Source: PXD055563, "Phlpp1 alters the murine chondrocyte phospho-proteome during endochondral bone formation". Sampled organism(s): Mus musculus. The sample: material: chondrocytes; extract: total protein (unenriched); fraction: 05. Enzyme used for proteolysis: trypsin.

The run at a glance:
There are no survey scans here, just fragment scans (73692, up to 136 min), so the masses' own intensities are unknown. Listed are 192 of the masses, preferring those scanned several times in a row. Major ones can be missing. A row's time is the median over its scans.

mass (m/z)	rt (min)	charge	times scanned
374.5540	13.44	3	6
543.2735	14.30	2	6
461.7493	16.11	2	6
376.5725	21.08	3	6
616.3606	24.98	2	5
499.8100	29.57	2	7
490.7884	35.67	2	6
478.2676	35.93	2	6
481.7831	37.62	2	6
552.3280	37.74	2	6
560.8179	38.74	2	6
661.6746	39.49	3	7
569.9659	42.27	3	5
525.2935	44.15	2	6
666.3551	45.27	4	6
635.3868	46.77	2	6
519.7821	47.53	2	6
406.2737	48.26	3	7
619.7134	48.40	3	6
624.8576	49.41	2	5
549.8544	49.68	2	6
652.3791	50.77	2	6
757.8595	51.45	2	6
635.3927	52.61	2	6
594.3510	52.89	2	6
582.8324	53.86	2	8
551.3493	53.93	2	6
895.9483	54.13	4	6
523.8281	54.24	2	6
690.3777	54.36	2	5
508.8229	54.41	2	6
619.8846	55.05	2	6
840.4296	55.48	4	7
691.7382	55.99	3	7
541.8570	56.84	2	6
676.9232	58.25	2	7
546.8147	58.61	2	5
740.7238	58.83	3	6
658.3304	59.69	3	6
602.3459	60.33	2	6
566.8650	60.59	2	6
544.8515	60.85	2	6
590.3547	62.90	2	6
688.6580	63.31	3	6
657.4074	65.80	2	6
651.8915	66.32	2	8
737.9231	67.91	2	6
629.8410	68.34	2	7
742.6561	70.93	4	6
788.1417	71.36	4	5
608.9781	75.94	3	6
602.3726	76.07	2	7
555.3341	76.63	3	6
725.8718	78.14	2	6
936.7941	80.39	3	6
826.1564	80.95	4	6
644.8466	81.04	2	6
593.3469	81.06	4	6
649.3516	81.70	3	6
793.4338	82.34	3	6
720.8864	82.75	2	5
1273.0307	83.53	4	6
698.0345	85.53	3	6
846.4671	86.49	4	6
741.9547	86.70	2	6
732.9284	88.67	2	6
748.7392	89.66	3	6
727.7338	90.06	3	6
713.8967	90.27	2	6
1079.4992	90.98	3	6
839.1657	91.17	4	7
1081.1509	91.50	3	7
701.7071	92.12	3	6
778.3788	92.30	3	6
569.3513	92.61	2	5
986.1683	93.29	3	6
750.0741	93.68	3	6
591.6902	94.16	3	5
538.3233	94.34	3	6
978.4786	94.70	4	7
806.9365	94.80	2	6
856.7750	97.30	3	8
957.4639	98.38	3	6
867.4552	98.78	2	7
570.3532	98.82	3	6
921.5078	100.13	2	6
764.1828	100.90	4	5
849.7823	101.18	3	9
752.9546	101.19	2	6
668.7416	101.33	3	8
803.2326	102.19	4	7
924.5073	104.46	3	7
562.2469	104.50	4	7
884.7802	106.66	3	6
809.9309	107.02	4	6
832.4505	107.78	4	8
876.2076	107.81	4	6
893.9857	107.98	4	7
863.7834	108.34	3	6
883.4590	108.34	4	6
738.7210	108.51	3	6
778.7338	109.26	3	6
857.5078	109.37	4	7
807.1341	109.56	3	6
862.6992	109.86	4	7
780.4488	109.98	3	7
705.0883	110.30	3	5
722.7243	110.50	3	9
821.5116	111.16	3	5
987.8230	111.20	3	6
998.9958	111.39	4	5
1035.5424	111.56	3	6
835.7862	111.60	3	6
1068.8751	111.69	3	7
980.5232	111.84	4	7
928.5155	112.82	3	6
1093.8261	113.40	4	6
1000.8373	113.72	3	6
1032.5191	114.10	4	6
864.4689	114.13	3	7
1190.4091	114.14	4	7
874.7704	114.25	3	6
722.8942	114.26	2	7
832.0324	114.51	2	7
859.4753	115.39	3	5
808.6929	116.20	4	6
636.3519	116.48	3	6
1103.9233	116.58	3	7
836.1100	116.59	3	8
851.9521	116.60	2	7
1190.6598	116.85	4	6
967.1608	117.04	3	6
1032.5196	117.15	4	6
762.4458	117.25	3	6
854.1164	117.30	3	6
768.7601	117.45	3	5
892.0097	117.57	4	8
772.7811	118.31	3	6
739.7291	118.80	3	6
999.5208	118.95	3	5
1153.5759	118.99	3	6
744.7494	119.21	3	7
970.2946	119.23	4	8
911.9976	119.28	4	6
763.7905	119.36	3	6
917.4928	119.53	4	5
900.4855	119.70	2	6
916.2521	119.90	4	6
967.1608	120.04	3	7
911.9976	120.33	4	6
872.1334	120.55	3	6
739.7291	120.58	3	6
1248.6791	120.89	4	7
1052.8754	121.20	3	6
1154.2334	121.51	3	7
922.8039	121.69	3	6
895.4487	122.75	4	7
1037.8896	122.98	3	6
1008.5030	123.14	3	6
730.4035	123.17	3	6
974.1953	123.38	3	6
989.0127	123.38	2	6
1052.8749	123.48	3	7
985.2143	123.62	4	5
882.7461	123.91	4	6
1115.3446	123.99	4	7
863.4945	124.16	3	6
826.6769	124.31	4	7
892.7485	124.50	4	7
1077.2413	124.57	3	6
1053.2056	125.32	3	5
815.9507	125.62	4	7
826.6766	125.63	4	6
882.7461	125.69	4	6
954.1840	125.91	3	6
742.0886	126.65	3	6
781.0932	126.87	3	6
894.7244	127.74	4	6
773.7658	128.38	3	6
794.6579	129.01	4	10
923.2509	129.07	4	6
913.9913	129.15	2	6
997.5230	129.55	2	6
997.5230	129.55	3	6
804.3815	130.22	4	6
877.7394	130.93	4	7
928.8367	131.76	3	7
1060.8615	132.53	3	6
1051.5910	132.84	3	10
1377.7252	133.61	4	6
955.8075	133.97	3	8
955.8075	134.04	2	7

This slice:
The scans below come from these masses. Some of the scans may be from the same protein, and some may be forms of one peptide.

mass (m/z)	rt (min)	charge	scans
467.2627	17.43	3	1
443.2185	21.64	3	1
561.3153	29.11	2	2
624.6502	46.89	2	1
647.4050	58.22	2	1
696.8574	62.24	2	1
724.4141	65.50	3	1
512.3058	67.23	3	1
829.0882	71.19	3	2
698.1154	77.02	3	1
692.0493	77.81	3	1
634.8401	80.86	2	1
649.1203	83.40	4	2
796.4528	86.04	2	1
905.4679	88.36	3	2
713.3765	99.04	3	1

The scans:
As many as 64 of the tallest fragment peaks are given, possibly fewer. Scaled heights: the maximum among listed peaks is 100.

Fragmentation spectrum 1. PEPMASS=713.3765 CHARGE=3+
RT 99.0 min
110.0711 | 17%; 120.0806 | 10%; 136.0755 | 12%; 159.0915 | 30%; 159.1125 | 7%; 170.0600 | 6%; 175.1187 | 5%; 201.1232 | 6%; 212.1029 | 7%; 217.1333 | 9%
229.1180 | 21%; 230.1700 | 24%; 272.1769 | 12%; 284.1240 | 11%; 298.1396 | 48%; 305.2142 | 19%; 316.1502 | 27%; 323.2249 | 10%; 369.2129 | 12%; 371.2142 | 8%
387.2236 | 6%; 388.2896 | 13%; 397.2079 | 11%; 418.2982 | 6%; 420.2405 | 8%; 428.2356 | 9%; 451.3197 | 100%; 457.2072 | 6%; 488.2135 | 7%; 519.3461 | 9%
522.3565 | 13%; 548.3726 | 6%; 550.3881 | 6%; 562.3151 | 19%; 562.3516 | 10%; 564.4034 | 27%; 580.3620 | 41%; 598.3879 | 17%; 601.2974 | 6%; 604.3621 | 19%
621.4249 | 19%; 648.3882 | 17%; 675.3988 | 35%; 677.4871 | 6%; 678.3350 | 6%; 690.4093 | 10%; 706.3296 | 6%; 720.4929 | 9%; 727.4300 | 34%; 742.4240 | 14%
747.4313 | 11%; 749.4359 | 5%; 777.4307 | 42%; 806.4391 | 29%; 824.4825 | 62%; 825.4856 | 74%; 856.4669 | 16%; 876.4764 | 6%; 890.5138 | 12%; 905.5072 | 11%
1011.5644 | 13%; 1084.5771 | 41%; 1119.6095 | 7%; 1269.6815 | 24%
Interpreted peaks: 451.3197 -> y(1), 598.3879 -> y(2), 876.4764 -> y(4), 519.3461 -> b(2), 648.3882 -> b(3), 777.4307 -> b(4), 890.5138 -> b(5), 749.4359 -> a(4), 120.0806 -> imm F, 136.0755 -> imm Y, 305.2142 -> cleaved tag
Interpretation: (tmtpro)-TLEELQDEYDFK(tmtpro), very strong

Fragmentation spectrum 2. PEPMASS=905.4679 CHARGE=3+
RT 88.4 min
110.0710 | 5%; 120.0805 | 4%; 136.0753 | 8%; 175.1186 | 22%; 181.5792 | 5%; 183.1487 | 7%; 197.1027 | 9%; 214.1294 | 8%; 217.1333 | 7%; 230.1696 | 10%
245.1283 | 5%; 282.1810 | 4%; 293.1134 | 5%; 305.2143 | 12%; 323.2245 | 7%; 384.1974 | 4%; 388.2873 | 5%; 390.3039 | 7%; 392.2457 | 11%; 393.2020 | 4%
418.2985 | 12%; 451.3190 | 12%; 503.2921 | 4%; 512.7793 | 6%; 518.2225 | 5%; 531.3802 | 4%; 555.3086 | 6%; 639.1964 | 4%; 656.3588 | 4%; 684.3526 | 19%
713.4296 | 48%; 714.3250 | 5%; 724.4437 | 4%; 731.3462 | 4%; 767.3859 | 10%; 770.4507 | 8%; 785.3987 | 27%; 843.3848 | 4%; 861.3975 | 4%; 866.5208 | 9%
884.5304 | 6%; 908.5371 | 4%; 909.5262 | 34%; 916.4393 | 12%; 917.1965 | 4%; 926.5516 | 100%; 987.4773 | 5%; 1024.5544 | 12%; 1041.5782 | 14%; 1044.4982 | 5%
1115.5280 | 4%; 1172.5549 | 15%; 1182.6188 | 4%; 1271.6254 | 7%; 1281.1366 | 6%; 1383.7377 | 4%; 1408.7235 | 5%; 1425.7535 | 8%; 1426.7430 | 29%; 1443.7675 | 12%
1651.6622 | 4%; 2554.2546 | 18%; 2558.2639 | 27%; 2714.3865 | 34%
Interpreted peaks: 175.1186 -> y(1), 503.2921 -> y(5), 713.4296 -> y(7), 926.5516 -> y(9), 1041.5782 -> y(10), 1443.7675 -> y(14), 392.2457 -> b(1), 555.3086 -> b(2), 684.3526 -> b(3), 785.3987 -> b(4), 916.4393 -> b(5), 987.4773 -> b(6), 1044.4982 -> b(7), 1115.5280 -> b(8), 1172.5549 -> b(9), 1271.6254 -> b(10), 908.5371 -> y(9)-H2O, 909.5262 -> y(9)-NH3, 1024.5544 -> y(10)-NH3, 512.7793 -> y(10)-NH3(2+), 1182.6188 -> y(12)-NH3, 1425.7535 -> y(14)-H2O, 1426.7430 -> y(14)-NH3, 767.3859 -> b(4)-H2O, 656.3588 -> a(3), 2714.3865 -> parent, 214.1294 -> internal GR, 217.1333 -> internal PF-CO, 245.1283 -> internal PF, 282.1810 -> internal PLA, 293.1134 -> internal YE, 518.2225 -> internal PFSAN(deam), 120.0805 -> imm F, 136.0753 -> imm Y, 305.2143 -> cleaved tag
Interpretation: (tmtpro)-SYETMAGAGVPFSAN(deam)GRPLASGIR, strong

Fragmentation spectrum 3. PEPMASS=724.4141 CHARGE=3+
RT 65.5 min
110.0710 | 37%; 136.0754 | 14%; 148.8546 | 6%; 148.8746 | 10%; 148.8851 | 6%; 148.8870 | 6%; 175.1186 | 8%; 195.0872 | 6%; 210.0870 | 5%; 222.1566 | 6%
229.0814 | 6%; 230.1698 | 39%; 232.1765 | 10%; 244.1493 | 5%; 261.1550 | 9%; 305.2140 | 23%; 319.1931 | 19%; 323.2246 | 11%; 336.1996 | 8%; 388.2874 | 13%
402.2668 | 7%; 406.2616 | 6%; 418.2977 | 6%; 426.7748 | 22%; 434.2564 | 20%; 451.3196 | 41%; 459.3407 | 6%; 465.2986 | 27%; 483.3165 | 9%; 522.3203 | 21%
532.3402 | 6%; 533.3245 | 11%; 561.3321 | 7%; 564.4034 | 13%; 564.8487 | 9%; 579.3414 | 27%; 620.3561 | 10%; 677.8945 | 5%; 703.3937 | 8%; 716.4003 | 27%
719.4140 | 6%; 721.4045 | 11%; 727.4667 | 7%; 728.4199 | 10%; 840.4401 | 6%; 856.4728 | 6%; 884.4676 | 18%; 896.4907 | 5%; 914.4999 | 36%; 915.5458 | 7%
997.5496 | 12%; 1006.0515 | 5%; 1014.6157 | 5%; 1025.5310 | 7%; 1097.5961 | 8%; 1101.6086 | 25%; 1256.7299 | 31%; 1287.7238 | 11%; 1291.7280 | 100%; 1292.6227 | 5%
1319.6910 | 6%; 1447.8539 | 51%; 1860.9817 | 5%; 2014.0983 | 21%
Interpreted peaks: none
Interpretation: not identified
Part of the spectrum fits: (tmtpro)-EVSTYIK(tmtpro)/2 at m/z 724.44, with 451.3196 -> y(1), 533.3245 -> b(2), 564.4034 -> y(2), 620.3561 -> b(3), 721.4045 -> b(4), 727.4667 -> y(3), 884.4676 -> b(5), 915.5458 -> y(5), 997.5496 -> b(6), 1014.6157 -> y(6)

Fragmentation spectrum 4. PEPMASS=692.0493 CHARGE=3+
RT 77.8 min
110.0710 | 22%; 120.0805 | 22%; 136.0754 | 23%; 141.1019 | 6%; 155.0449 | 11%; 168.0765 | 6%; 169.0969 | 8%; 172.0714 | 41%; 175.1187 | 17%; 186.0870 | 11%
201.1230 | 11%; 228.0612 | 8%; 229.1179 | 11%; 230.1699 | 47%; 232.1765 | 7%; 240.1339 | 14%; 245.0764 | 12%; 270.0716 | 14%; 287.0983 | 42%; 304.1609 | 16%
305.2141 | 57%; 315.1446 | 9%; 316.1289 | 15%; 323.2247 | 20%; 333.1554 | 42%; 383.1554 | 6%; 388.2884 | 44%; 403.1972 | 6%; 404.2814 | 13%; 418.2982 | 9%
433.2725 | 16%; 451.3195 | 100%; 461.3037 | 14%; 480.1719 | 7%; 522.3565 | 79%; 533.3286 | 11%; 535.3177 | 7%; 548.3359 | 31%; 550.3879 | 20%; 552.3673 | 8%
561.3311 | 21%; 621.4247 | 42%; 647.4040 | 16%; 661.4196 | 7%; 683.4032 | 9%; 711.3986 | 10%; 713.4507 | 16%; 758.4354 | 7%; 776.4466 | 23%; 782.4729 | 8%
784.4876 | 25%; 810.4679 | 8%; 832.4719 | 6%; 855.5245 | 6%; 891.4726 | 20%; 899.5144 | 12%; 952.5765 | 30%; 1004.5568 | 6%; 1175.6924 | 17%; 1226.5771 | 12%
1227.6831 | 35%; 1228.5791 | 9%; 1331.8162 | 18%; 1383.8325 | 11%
Interpreted peaks: 451.3195 -> y(1), 522.3565 -> y(2), 621.4247 -> y(3), 784.4876 -> y(4), 899.5144 -> y(5), 1331.8162 -> y(6), 172.0714 -> b(2), 287.0983 -> b(3), 155.0449 -> b(2)-NH3, 270.0716 -> b(3)-NH3, 383.1554 -> b(4)-NH3, 647.4040 -> internal VK(tmtpro)D, 661.4196 -> internal EVK(tmtpro), 711.3986 -> internal K(tmtpro)DY, 776.4466 -> internal DEVK(tmtpro), 810.4679 -> internal VK(tmtpro)DY, 136.0754 -> imm Y, 305.2141 -> cleaved tag
Interpretation: NGDLDEVK(tmtpro)DYVAK(tmtpro), very strong

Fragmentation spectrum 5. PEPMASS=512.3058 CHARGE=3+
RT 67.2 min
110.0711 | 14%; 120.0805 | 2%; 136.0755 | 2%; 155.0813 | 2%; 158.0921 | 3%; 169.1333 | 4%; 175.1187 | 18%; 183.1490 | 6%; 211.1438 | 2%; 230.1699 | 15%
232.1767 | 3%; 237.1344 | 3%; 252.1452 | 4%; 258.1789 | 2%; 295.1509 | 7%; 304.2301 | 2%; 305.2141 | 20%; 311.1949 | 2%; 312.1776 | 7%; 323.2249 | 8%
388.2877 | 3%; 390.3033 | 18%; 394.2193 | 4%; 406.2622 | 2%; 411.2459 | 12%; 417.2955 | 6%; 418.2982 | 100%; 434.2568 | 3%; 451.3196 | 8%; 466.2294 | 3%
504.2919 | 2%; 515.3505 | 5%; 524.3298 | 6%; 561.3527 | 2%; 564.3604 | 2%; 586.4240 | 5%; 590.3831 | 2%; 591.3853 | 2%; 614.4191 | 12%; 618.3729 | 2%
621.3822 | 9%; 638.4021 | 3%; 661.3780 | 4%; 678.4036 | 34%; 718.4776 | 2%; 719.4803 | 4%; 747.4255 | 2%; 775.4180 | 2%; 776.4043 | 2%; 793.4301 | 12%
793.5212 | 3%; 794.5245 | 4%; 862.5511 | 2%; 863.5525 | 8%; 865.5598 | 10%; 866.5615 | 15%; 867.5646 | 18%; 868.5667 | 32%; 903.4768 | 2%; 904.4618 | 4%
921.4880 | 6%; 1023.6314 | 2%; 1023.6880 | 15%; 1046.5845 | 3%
Interpreted peaks: 175.1187 -> y(1), 312.1776 -> y(2), 411.2459 -> y(3), 524.3298 -> y(4), 621.3822 -> y(5), 311.1949 -> y(5)(2+), 678.4036 -> y(6), 793.4301 -> y(7), 921.4880 -> y(8), 418.2982 -> b(1), 515.3505 -> b(2), 614.4191 -> b(3), 158.0921 -> y(1)-NH3, 295.1509 -> y(2)-NH3, 394.2193 -> y(3)-NH3, 661.3780 -> y(6)-NH3, 776.4043 -> y(7)-NH3, 904.4618 -> y(8)-NH3, 390.3033 -> a(1), 586.4240 -> a(3), 155.0813 -> internal GP, 183.1490 -> internal PI-CO, 211.1438 -> internal PI, 237.1344 -> internal VH, 110.0711 -> imm H, 305.2141 -> cleaved tag
Interpretation: (tmtpro)-LPVQN(deam)GPIVHR, very strong

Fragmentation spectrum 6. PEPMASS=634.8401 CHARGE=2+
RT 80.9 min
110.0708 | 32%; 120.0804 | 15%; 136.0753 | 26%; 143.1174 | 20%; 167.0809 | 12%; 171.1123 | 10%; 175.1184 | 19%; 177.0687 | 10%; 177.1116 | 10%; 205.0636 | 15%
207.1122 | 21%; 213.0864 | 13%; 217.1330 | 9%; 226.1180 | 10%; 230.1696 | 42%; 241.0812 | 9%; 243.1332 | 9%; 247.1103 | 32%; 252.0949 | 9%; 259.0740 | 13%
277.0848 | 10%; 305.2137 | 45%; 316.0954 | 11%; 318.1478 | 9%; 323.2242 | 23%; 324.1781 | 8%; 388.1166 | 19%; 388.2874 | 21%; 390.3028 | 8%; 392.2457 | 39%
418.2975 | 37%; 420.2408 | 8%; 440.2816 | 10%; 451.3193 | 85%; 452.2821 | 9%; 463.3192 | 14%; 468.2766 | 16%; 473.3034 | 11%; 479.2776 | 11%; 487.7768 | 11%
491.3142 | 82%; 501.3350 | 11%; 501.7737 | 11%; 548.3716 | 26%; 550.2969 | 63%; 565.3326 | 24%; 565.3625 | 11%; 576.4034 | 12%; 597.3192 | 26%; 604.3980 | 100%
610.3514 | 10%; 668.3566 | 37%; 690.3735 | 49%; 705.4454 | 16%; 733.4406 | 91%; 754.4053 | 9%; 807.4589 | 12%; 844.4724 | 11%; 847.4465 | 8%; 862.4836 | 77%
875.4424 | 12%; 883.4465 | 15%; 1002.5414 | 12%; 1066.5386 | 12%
Interpreted peaks: 392.2457 -> b(1), 491.3142 -> b(2), 604.3980 -> b(3), 733.4406 -> b(4), 862.4836 -> b(5), 1066.5386 -> b(7), 473.3034 -> b(2)-H2O, 844.4724 -> b(5)-H2O, 1002.5414 -> b(7)-CH4SO, 463.3192 -> a(2), 576.4034 -> a(3), 705.4454 -> a(4), 318.1478 -> internal M(ox)GL, 305.2137 -> cleaved tag
Interpretation: (tmtpro)-SVLEEM(ox)GLA, very strong

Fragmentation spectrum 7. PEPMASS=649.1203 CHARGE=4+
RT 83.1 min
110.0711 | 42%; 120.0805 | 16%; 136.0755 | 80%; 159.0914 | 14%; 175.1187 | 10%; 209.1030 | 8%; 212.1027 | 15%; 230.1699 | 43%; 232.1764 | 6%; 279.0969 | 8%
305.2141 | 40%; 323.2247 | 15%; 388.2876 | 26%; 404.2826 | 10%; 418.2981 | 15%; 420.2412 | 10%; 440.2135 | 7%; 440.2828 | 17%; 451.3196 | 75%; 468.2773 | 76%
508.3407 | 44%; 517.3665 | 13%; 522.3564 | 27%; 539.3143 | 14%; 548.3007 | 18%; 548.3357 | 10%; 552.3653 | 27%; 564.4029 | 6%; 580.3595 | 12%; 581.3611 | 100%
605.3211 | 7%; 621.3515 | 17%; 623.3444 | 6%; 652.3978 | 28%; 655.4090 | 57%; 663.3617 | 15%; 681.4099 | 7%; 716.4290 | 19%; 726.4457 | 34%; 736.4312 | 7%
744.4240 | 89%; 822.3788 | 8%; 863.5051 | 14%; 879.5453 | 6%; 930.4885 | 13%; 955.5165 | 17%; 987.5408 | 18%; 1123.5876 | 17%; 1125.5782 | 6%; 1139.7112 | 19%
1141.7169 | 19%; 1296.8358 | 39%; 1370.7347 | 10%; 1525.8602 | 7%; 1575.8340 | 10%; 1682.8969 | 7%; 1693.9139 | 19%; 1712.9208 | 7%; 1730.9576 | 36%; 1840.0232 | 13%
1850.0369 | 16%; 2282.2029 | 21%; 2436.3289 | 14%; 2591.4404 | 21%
Interpreted peaks: 451.3196 -> y(1), 508.3407 -> y(2), 655.4090 -> y(3), 726.4457 -> y(4), 863.5051 -> y(5), 1525.8602 -> y(8), 1850.0369 -> y(11), 468.2773 -> b(1), 581.3611 -> b(2), 744.4240 -> b(3), 955.5165 -> b(5), 1730.9576 -> b(9), 623.3444 -> b(10)(3+), 440.2828 -> a(1), 716.4290 -> a(3), 209.1030 -> internal HA, 212.1027 -> internal PN, 440.2135 -> internal PNID, 548.3357 -> internal DK(tmtpro), 663.3617 -> internal DK(tmtpro)D, 987.5408 -> internal PNIDK(tmtpro)D, 110.0711 -> imm H, 120.0805 -> imm F, 136.0755 -> imm Y, 305.2141 -> cleaved tag
Interpretation: (tmtpro)-YLYPNIDK(tmtpro)DHAFGK(tmtpro), very strong

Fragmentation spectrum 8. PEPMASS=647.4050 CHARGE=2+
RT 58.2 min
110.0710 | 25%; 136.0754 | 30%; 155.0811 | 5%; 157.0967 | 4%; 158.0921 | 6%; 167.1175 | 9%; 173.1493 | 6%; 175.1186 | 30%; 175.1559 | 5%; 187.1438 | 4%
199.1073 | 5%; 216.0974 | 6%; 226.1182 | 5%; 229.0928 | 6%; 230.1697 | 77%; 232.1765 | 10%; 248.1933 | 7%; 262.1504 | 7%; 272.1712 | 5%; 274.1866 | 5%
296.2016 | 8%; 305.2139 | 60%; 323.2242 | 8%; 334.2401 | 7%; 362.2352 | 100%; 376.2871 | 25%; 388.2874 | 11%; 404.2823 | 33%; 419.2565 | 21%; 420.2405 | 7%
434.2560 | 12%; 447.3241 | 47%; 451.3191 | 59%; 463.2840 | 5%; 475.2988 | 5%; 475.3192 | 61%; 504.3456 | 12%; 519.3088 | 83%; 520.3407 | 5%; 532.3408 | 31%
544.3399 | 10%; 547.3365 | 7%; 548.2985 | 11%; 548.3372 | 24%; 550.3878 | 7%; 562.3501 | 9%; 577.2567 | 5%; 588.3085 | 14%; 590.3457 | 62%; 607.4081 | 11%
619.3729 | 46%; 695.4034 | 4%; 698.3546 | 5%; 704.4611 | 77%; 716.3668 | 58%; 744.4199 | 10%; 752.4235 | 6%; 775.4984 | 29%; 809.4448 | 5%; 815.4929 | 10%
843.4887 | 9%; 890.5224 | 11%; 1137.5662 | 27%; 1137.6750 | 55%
Interpreted peaks: 451.3191 -> y(1), 550.3878 -> y(2), 607.4081 -> y(3), 704.4611 -> y(4), 775.4984 -> y(5), 890.5224 -> y(6), 404.2823 -> b(1), 519.3088 -> b(2), 590.3457 -> b(3), 744.4199 -> b(5), 843.4887 -> b(6), 376.2871 -> a(1), 562.3501 -> a(3), 815.4929 -> a(6), 226.1182 -> internal APG, 305.2139 -> cleaved tag
Interpretation: (tmtpro)-VDAPGVK(tmtpro), very strong

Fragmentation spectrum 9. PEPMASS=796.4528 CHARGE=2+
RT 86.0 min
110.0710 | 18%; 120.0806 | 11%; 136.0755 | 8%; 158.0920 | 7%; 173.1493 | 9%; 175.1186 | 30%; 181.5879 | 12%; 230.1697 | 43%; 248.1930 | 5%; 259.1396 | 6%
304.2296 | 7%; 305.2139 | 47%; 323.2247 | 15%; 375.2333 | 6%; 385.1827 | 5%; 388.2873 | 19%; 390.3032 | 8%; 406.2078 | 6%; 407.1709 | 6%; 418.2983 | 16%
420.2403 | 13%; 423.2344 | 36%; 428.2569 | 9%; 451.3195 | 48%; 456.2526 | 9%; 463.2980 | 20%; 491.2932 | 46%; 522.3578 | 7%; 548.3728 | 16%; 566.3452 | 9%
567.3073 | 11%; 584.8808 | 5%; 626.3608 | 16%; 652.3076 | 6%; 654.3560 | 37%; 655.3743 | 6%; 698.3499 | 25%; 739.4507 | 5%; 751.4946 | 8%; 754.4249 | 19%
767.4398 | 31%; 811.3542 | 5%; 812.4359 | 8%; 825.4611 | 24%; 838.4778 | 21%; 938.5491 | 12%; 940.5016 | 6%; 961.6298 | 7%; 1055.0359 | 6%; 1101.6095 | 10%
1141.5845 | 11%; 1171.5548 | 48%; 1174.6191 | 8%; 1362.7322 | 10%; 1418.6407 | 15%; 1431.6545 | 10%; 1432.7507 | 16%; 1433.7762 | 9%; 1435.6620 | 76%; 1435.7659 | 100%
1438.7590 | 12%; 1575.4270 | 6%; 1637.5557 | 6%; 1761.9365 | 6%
Interpreted peaks: 451.3195 -> y(1), 566.3452 -> y(2), 754.4249 -> y(4), 825.4611 -> y(5), 938.5491 -> y(6), 1101.6095 -> y(7), 491.2932 -> b(1), 654.3560 -> b(2), 767.4398 -> b(3), 838.4778 -> b(4), 1141.5845 -> b(7), 463.2980 -> a(1), 626.3608 -> a(2), 739.4507 -> a(3), 136.0755 -> imm Y, 305.2139 -> cleaved tag
Interpretation: (tmtpro)-WYLATSDK(tmtpro), very strong
Likely interfering peptide: (tmtpro)-DFMIQGGDFTR/2 at m/z 795.90, with 175.1186 -> y(1), 423.2344 -> y(3), 567.3073 -> b(2), 652.3076 -> y(6), 698.3499 -> b(3), 1171.5548 -> y(10)

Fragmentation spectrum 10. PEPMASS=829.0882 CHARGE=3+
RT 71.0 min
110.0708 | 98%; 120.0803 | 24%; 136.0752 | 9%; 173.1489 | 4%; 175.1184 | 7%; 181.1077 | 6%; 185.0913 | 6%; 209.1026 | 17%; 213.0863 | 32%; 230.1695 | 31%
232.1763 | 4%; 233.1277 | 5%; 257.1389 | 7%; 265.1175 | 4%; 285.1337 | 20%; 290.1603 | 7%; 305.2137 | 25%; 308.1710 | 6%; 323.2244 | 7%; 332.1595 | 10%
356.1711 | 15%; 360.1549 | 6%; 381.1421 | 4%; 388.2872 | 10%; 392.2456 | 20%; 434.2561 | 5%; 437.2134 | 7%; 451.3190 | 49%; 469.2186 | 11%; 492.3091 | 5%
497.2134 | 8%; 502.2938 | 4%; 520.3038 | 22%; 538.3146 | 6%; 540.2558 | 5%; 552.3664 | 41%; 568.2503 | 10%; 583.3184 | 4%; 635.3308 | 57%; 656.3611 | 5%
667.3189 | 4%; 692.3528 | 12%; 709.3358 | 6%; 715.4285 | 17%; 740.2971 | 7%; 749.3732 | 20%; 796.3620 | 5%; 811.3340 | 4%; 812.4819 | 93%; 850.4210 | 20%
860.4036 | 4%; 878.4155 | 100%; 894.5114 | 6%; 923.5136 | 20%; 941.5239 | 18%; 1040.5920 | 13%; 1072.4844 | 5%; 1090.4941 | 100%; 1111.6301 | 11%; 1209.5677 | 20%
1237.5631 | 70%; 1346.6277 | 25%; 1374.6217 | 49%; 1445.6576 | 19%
Interpreted peaks: 451.3190 -> y(1), 552.3664 -> y(2), 715.4285 -> y(3), 812.4819 -> y(4), 941.5239 -> y(5), 1040.5920 -> y(6), 1111.6301 -> y(7), 392.2456 -> b(1), 520.3038 -> b(2), 635.3308 -> b(3), 692.3528 -> b(4), 749.3732 -> b(5), 878.4155 -> b(6), 1090.4941 -> b(8), 1237.5631 -> b(9), 1374.6217 -> b(10), 1445.6576 -> b(11), 923.5136 -> y(5)-H2O, 502.2938 -> b(2)-H2O, 860.4036 -> b(6)-H2O, 1072.4844 -> b(8)-H2O, 492.3091 -> a(2), 850.4210 -> a(6), 1209.5677 -> a(9), 1346.6277 -> a(10), 181.1077 -> internal HA-CO, 185.0913 -> internal PD-CO, 209.1026 -> internal HA, 213.0863 -> internal PD, 257.1389 -> internal FH-CO, 265.1175 -> internal YT, 285.1337 -> internal FH, 308.1710 -> internal HAV, 356.1711 -> internal FHA, 360.1549 -> internal PDF, 437.2134 -> internal HAVE, 497.2134 -> internal PDFH, 568.2503 -> internal PDFHA, 667.3189 -> internal PDFHAV, 110.0708 -> imm H, 120.0803 -> imm F, 136.0752 -> imm Y, 305.2137 -> cleaved tag
Interpretation: (tmtpro)-SQN(deam)GGEPDFHAVEPYTK(tmtpro), very strong

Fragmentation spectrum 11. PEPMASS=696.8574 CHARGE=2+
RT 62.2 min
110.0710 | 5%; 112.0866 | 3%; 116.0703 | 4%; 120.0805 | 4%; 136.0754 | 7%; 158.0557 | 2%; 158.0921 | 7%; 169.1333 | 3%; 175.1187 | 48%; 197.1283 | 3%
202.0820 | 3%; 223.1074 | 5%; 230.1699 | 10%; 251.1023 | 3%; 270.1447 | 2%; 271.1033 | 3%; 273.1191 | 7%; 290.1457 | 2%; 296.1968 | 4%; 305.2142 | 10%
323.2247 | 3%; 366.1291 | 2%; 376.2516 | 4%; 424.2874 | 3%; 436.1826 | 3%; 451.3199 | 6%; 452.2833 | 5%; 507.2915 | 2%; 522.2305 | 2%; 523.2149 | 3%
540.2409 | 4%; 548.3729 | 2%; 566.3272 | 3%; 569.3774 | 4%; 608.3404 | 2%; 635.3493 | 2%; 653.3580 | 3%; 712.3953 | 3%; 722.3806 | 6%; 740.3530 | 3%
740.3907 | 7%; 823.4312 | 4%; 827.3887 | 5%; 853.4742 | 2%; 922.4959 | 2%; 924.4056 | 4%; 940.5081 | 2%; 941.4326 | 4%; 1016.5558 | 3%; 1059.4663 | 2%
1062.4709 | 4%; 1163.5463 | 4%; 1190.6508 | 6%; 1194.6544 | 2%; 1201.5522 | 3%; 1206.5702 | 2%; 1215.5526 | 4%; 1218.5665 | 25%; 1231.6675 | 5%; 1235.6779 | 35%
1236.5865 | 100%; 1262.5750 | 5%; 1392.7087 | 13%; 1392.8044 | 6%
Interpreted peaks: 175.1187 -> y(1), 290.1457 -> y(2), 540.2409 -> y(4), 740.3530 -> y(6), 827.3887 -> y(7), 941.4326 -> y(8), 452.2833 -> b(1), 566.3272 -> b(2), 653.3580 -> b(3), 740.3907 -> b(4), 853.4742 -> b(5), 940.5081 -> b(6), 158.0921 -> y(1)-NH3, 273.1191 -> y(2)-NH3, 436.1826 -> y(3)-NH3, 522.2305 -> y(4)-H2O, 523.2149 -> y(4)-NH3, 924.4056 -> y(8)-NH3, 635.3493 -> b(3)-H2O, 722.3806 -> b(4)-H2O, 922.4959 -> b(6)-H2O, 424.2874 -> a(1), 712.3953 -> a(4), 1392.7087 -> parent, 366.1291 -> internal SYD, 112.0866 -> imm R-NH3, 120.0805 -> imm F, 136.0754 -> imm Y, 305.2142 -> cleaved tag
Interpretation: (tmtpro)-FNSSISYDR, very strong

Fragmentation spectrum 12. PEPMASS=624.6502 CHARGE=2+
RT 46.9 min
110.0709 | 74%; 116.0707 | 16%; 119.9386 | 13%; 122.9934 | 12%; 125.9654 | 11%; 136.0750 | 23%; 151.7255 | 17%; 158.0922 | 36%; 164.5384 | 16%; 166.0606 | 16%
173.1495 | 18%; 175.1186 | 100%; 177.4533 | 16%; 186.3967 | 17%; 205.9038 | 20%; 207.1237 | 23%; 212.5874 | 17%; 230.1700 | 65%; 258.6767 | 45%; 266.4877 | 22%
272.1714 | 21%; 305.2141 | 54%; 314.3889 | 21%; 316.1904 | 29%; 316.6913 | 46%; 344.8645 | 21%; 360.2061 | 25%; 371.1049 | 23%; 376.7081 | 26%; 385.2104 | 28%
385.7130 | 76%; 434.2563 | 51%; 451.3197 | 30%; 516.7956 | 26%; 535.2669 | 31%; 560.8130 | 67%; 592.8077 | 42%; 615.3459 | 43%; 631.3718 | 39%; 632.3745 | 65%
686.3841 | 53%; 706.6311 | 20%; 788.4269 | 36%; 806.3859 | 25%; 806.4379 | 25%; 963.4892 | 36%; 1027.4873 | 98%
Interpreted peaks: none
Interpretation: unassigned

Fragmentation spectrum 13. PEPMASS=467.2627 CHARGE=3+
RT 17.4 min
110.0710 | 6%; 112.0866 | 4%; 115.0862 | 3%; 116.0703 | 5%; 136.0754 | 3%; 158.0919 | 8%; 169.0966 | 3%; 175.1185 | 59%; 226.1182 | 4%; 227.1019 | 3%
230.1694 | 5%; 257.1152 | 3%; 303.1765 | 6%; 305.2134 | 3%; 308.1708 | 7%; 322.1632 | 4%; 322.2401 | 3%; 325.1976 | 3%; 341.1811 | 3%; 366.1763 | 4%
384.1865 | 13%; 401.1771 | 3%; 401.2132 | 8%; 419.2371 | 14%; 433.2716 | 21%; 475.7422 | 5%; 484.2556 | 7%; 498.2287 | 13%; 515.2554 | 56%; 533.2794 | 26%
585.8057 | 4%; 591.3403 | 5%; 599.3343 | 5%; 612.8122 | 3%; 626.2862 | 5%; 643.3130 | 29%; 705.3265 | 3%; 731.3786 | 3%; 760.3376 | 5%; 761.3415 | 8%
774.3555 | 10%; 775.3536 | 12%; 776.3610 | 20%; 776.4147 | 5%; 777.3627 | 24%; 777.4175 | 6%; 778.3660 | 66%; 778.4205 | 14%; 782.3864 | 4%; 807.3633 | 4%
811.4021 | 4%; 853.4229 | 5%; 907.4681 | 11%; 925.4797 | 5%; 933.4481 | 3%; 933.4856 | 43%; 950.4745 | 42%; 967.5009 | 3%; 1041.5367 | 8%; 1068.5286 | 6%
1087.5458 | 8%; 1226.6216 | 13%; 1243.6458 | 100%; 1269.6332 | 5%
Interpreted peaks: 175.1185 -> y(1), 643.3130 -> y(5), 322.1632 -> y(5)(2+), 967.5009 -> y(8), 484.2556 -> y(8)(2+), 433.2716 -> b(1), 158.0919 -> y(1)-NH3, 401.1771 -> y(3)-NH3, 626.2862 -> y(5)-NH3, 782.3864 -> y(6)-NH3, 853.4229 -> y(7)-NH3, 950.4745 -> y(8)-NH3, 475.7422 -> y(8)-NH3(2+), 325.1976 -> internal PAR, 112.0866 -> imm R-NH3, 305.2134 -> cleaved tag
Interpretation: (tmtpro)-QPARPQNER, strong; or (tmtpro)-QPARQPNER, very weak
These differ by one swap of neighbours.

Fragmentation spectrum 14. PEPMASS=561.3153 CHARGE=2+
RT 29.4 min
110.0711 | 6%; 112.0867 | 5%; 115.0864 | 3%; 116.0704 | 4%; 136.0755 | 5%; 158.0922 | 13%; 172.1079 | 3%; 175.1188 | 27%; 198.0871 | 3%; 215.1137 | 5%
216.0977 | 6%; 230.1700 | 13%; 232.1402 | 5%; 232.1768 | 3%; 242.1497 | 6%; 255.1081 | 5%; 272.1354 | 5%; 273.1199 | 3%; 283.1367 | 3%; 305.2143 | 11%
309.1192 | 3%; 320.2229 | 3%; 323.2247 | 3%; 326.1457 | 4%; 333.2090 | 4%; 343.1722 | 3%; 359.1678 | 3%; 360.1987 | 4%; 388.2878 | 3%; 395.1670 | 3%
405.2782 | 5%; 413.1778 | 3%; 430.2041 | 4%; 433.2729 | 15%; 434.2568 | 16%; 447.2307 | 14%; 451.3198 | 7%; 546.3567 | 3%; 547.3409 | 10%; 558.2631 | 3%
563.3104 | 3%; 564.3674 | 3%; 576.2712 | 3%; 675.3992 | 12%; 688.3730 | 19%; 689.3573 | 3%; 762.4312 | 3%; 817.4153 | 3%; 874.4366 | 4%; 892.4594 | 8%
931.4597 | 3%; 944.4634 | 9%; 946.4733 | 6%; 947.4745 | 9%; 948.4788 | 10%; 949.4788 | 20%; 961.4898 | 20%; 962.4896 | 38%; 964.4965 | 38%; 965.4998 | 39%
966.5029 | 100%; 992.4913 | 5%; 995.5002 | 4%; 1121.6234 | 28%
Interpreted peaks: 175.1188 -> y(1), 232.1402 -> y(2), 360.1987 -> y(3), 447.2307 -> y(4), 688.3730 -> y(6), 434.2568 -> b(1), 547.3409 -> b(2), 675.3992 -> b(3), 762.4312 -> b(4), 158.0922 -> y(1)-NH3, 215.1137 -> y(2)-NH3, 343.1722 -> y(3)-NH3, 430.2041 -> y(4)-NH3, 558.2631 -> y(5)-NH3, 1121.6234 -> parent, 255.1081 -> internal SQG-H2O, 273.1199 -> internal SQG, 112.0867 -> imm R-NH3, 305.2143 -> cleaved tag
Interpretation: (tmtpro)-ELQSQGR, very strong

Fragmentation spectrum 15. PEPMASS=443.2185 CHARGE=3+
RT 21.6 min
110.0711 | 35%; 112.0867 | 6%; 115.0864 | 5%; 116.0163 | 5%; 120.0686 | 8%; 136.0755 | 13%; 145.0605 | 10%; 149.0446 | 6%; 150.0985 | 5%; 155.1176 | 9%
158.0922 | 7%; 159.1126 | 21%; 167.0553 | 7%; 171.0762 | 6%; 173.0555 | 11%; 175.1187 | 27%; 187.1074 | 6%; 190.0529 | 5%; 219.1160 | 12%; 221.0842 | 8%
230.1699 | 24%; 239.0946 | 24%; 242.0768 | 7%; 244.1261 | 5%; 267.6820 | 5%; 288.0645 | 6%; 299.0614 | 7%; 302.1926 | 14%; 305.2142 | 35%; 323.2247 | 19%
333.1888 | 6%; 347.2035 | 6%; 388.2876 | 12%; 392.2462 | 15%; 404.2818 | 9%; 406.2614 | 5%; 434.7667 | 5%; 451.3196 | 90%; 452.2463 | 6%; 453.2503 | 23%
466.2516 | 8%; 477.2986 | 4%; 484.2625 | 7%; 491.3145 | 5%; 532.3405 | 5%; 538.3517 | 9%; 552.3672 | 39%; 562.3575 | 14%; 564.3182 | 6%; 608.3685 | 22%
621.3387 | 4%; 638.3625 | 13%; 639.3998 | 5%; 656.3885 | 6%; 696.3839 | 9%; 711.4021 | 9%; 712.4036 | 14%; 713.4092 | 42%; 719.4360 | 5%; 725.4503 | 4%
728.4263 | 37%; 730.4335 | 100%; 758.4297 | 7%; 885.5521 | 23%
Interpreted peaks: 175.1187 -> y(1), 347.2035 -> y(3), 484.2625 -> y(4), 392.2462 -> b(1), 158.0922 -> y(1)-NH3, 466.2516 -> y(4)-H2O, 110.0711 -> imm H, 112.0867 -> imm R-NH3, 136.0755 -> imm Y, 305.2142 -> cleaved tag
Interpretation: (tmtpro)-SYC(cam)EHTAR, strong

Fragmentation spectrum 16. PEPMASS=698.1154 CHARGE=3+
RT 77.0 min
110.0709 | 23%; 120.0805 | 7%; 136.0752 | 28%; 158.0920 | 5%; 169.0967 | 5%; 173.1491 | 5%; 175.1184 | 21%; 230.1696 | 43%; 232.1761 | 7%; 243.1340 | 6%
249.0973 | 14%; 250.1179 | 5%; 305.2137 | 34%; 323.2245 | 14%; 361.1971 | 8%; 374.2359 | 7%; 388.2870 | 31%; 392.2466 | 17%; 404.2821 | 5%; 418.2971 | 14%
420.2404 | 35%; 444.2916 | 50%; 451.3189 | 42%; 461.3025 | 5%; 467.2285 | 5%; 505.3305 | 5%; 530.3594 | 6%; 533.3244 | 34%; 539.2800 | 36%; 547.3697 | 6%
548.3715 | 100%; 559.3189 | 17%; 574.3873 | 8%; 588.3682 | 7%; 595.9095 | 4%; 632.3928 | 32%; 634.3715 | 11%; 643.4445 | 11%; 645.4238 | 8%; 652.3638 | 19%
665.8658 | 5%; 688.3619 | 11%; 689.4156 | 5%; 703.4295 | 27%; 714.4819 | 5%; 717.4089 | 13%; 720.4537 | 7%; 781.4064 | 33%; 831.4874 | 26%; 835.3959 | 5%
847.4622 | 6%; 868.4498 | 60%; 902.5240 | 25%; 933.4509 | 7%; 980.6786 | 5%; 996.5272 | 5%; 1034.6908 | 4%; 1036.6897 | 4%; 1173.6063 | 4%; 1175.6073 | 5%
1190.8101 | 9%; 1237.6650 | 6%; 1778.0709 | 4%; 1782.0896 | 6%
Interpreted peaks: 451.3189 -> y(1), 548.3715 -> y(2), 980.6786 -> y(3), 1190.8101 -> y(5), 595.9095 -> y(5)(2+), 420.2404 -> b(1), 533.3244 -> b(2), 632.3928 -> b(3), 703.4295 -> b(4), 831.4874 -> b(5), 902.5240 -> b(6), 530.3594 -> y(2)-H2O, 392.2466 -> a(1), 505.3305 -> a(2), 643.4445 -> internal PLK(tmtpro), 714.4819 -> internal APLK(tmtpro), 305.2137 -> cleaved tag
Interpretation: (tmtpro)-DLVAQAPLK(tmtpro)PK(tmtpro), very strong

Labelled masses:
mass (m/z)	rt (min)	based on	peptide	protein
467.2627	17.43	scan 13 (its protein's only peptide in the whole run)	(tmtpro)-QPARPQNER	Pacs2 (rests on one peptide)
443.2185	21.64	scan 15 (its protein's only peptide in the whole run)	(tmtpro)-SYC(cam)EHTAR	Taf8 (rests on one peptide)
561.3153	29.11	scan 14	(tmtpro)-ELQSQGR	Xpnpep1
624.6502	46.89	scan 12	unknown	-
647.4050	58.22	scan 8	(tmtpro)-VDAPGVK(tmtpro)	Xpnpep1
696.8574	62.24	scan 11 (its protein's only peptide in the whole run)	(tmtpro)-FNSSISYDR	Asl (rests on one peptide)
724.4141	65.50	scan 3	unknown	-
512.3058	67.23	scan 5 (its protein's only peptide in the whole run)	(tmtpro)-LPVQN(deam)GPIVHR	Synj2bp (rests on one peptide)
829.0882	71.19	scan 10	(tmtpro)-SQN(deam)GGEPDFHAVEPYTK(tmtpro)	Stat1
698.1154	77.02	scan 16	(tmtpro)-DLVAQAPLK(tmtpro)PK(tmtpro)	Mta2
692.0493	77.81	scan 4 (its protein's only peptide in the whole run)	NGDLDEVK(tmtpro)DYVAK(tmtpro)	Mtpn (rests on one peptide)
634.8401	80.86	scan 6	(tmtpro)-SVLEEM(ox)GLA	Ap1s1
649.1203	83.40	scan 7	(tmtpro)-YLYPNIDK(tmtpro)DHAFGK(tmtpro)	Stat1
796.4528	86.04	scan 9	(tmtpro)-WYLATSDK(tmtpro)	Ap1s1
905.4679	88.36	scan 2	(tmtpro)-SYETMAGAGVPFSAN(deam)GRPLASGIR	Mta2
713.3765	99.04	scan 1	(tmtpro)-TLEELQDEYDFK(tmtpro)	Stat1

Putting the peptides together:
- Scans 1, 7 and 10: 3 peptides of Signal transducer and activator of transcription 1 (Stat1, P42225). These scans cover residues 162-173, 620-636 and 666-679 of its 749 residues.
- Scans 2 and 16: 2 peptides of Metastasis-associated protein MTA2 (Mta2, Q9R190). These scans cover residues 523-533 and 561-584 of its 668 residues.
- Scans 6 and 9: 2 peptides of AP-1 complex subunit sigma-1A (Ap1s1, P61967). These scans cover residues 19-26 and 150-158 of its 158 residues.
- Scans 8 and 14: 2 peptides of Xaa-Pro aminopeptidase 1 (Xpnpep1, Q6P1B1). These scans cover residues 242-248 and 599-605 of its 623 residues.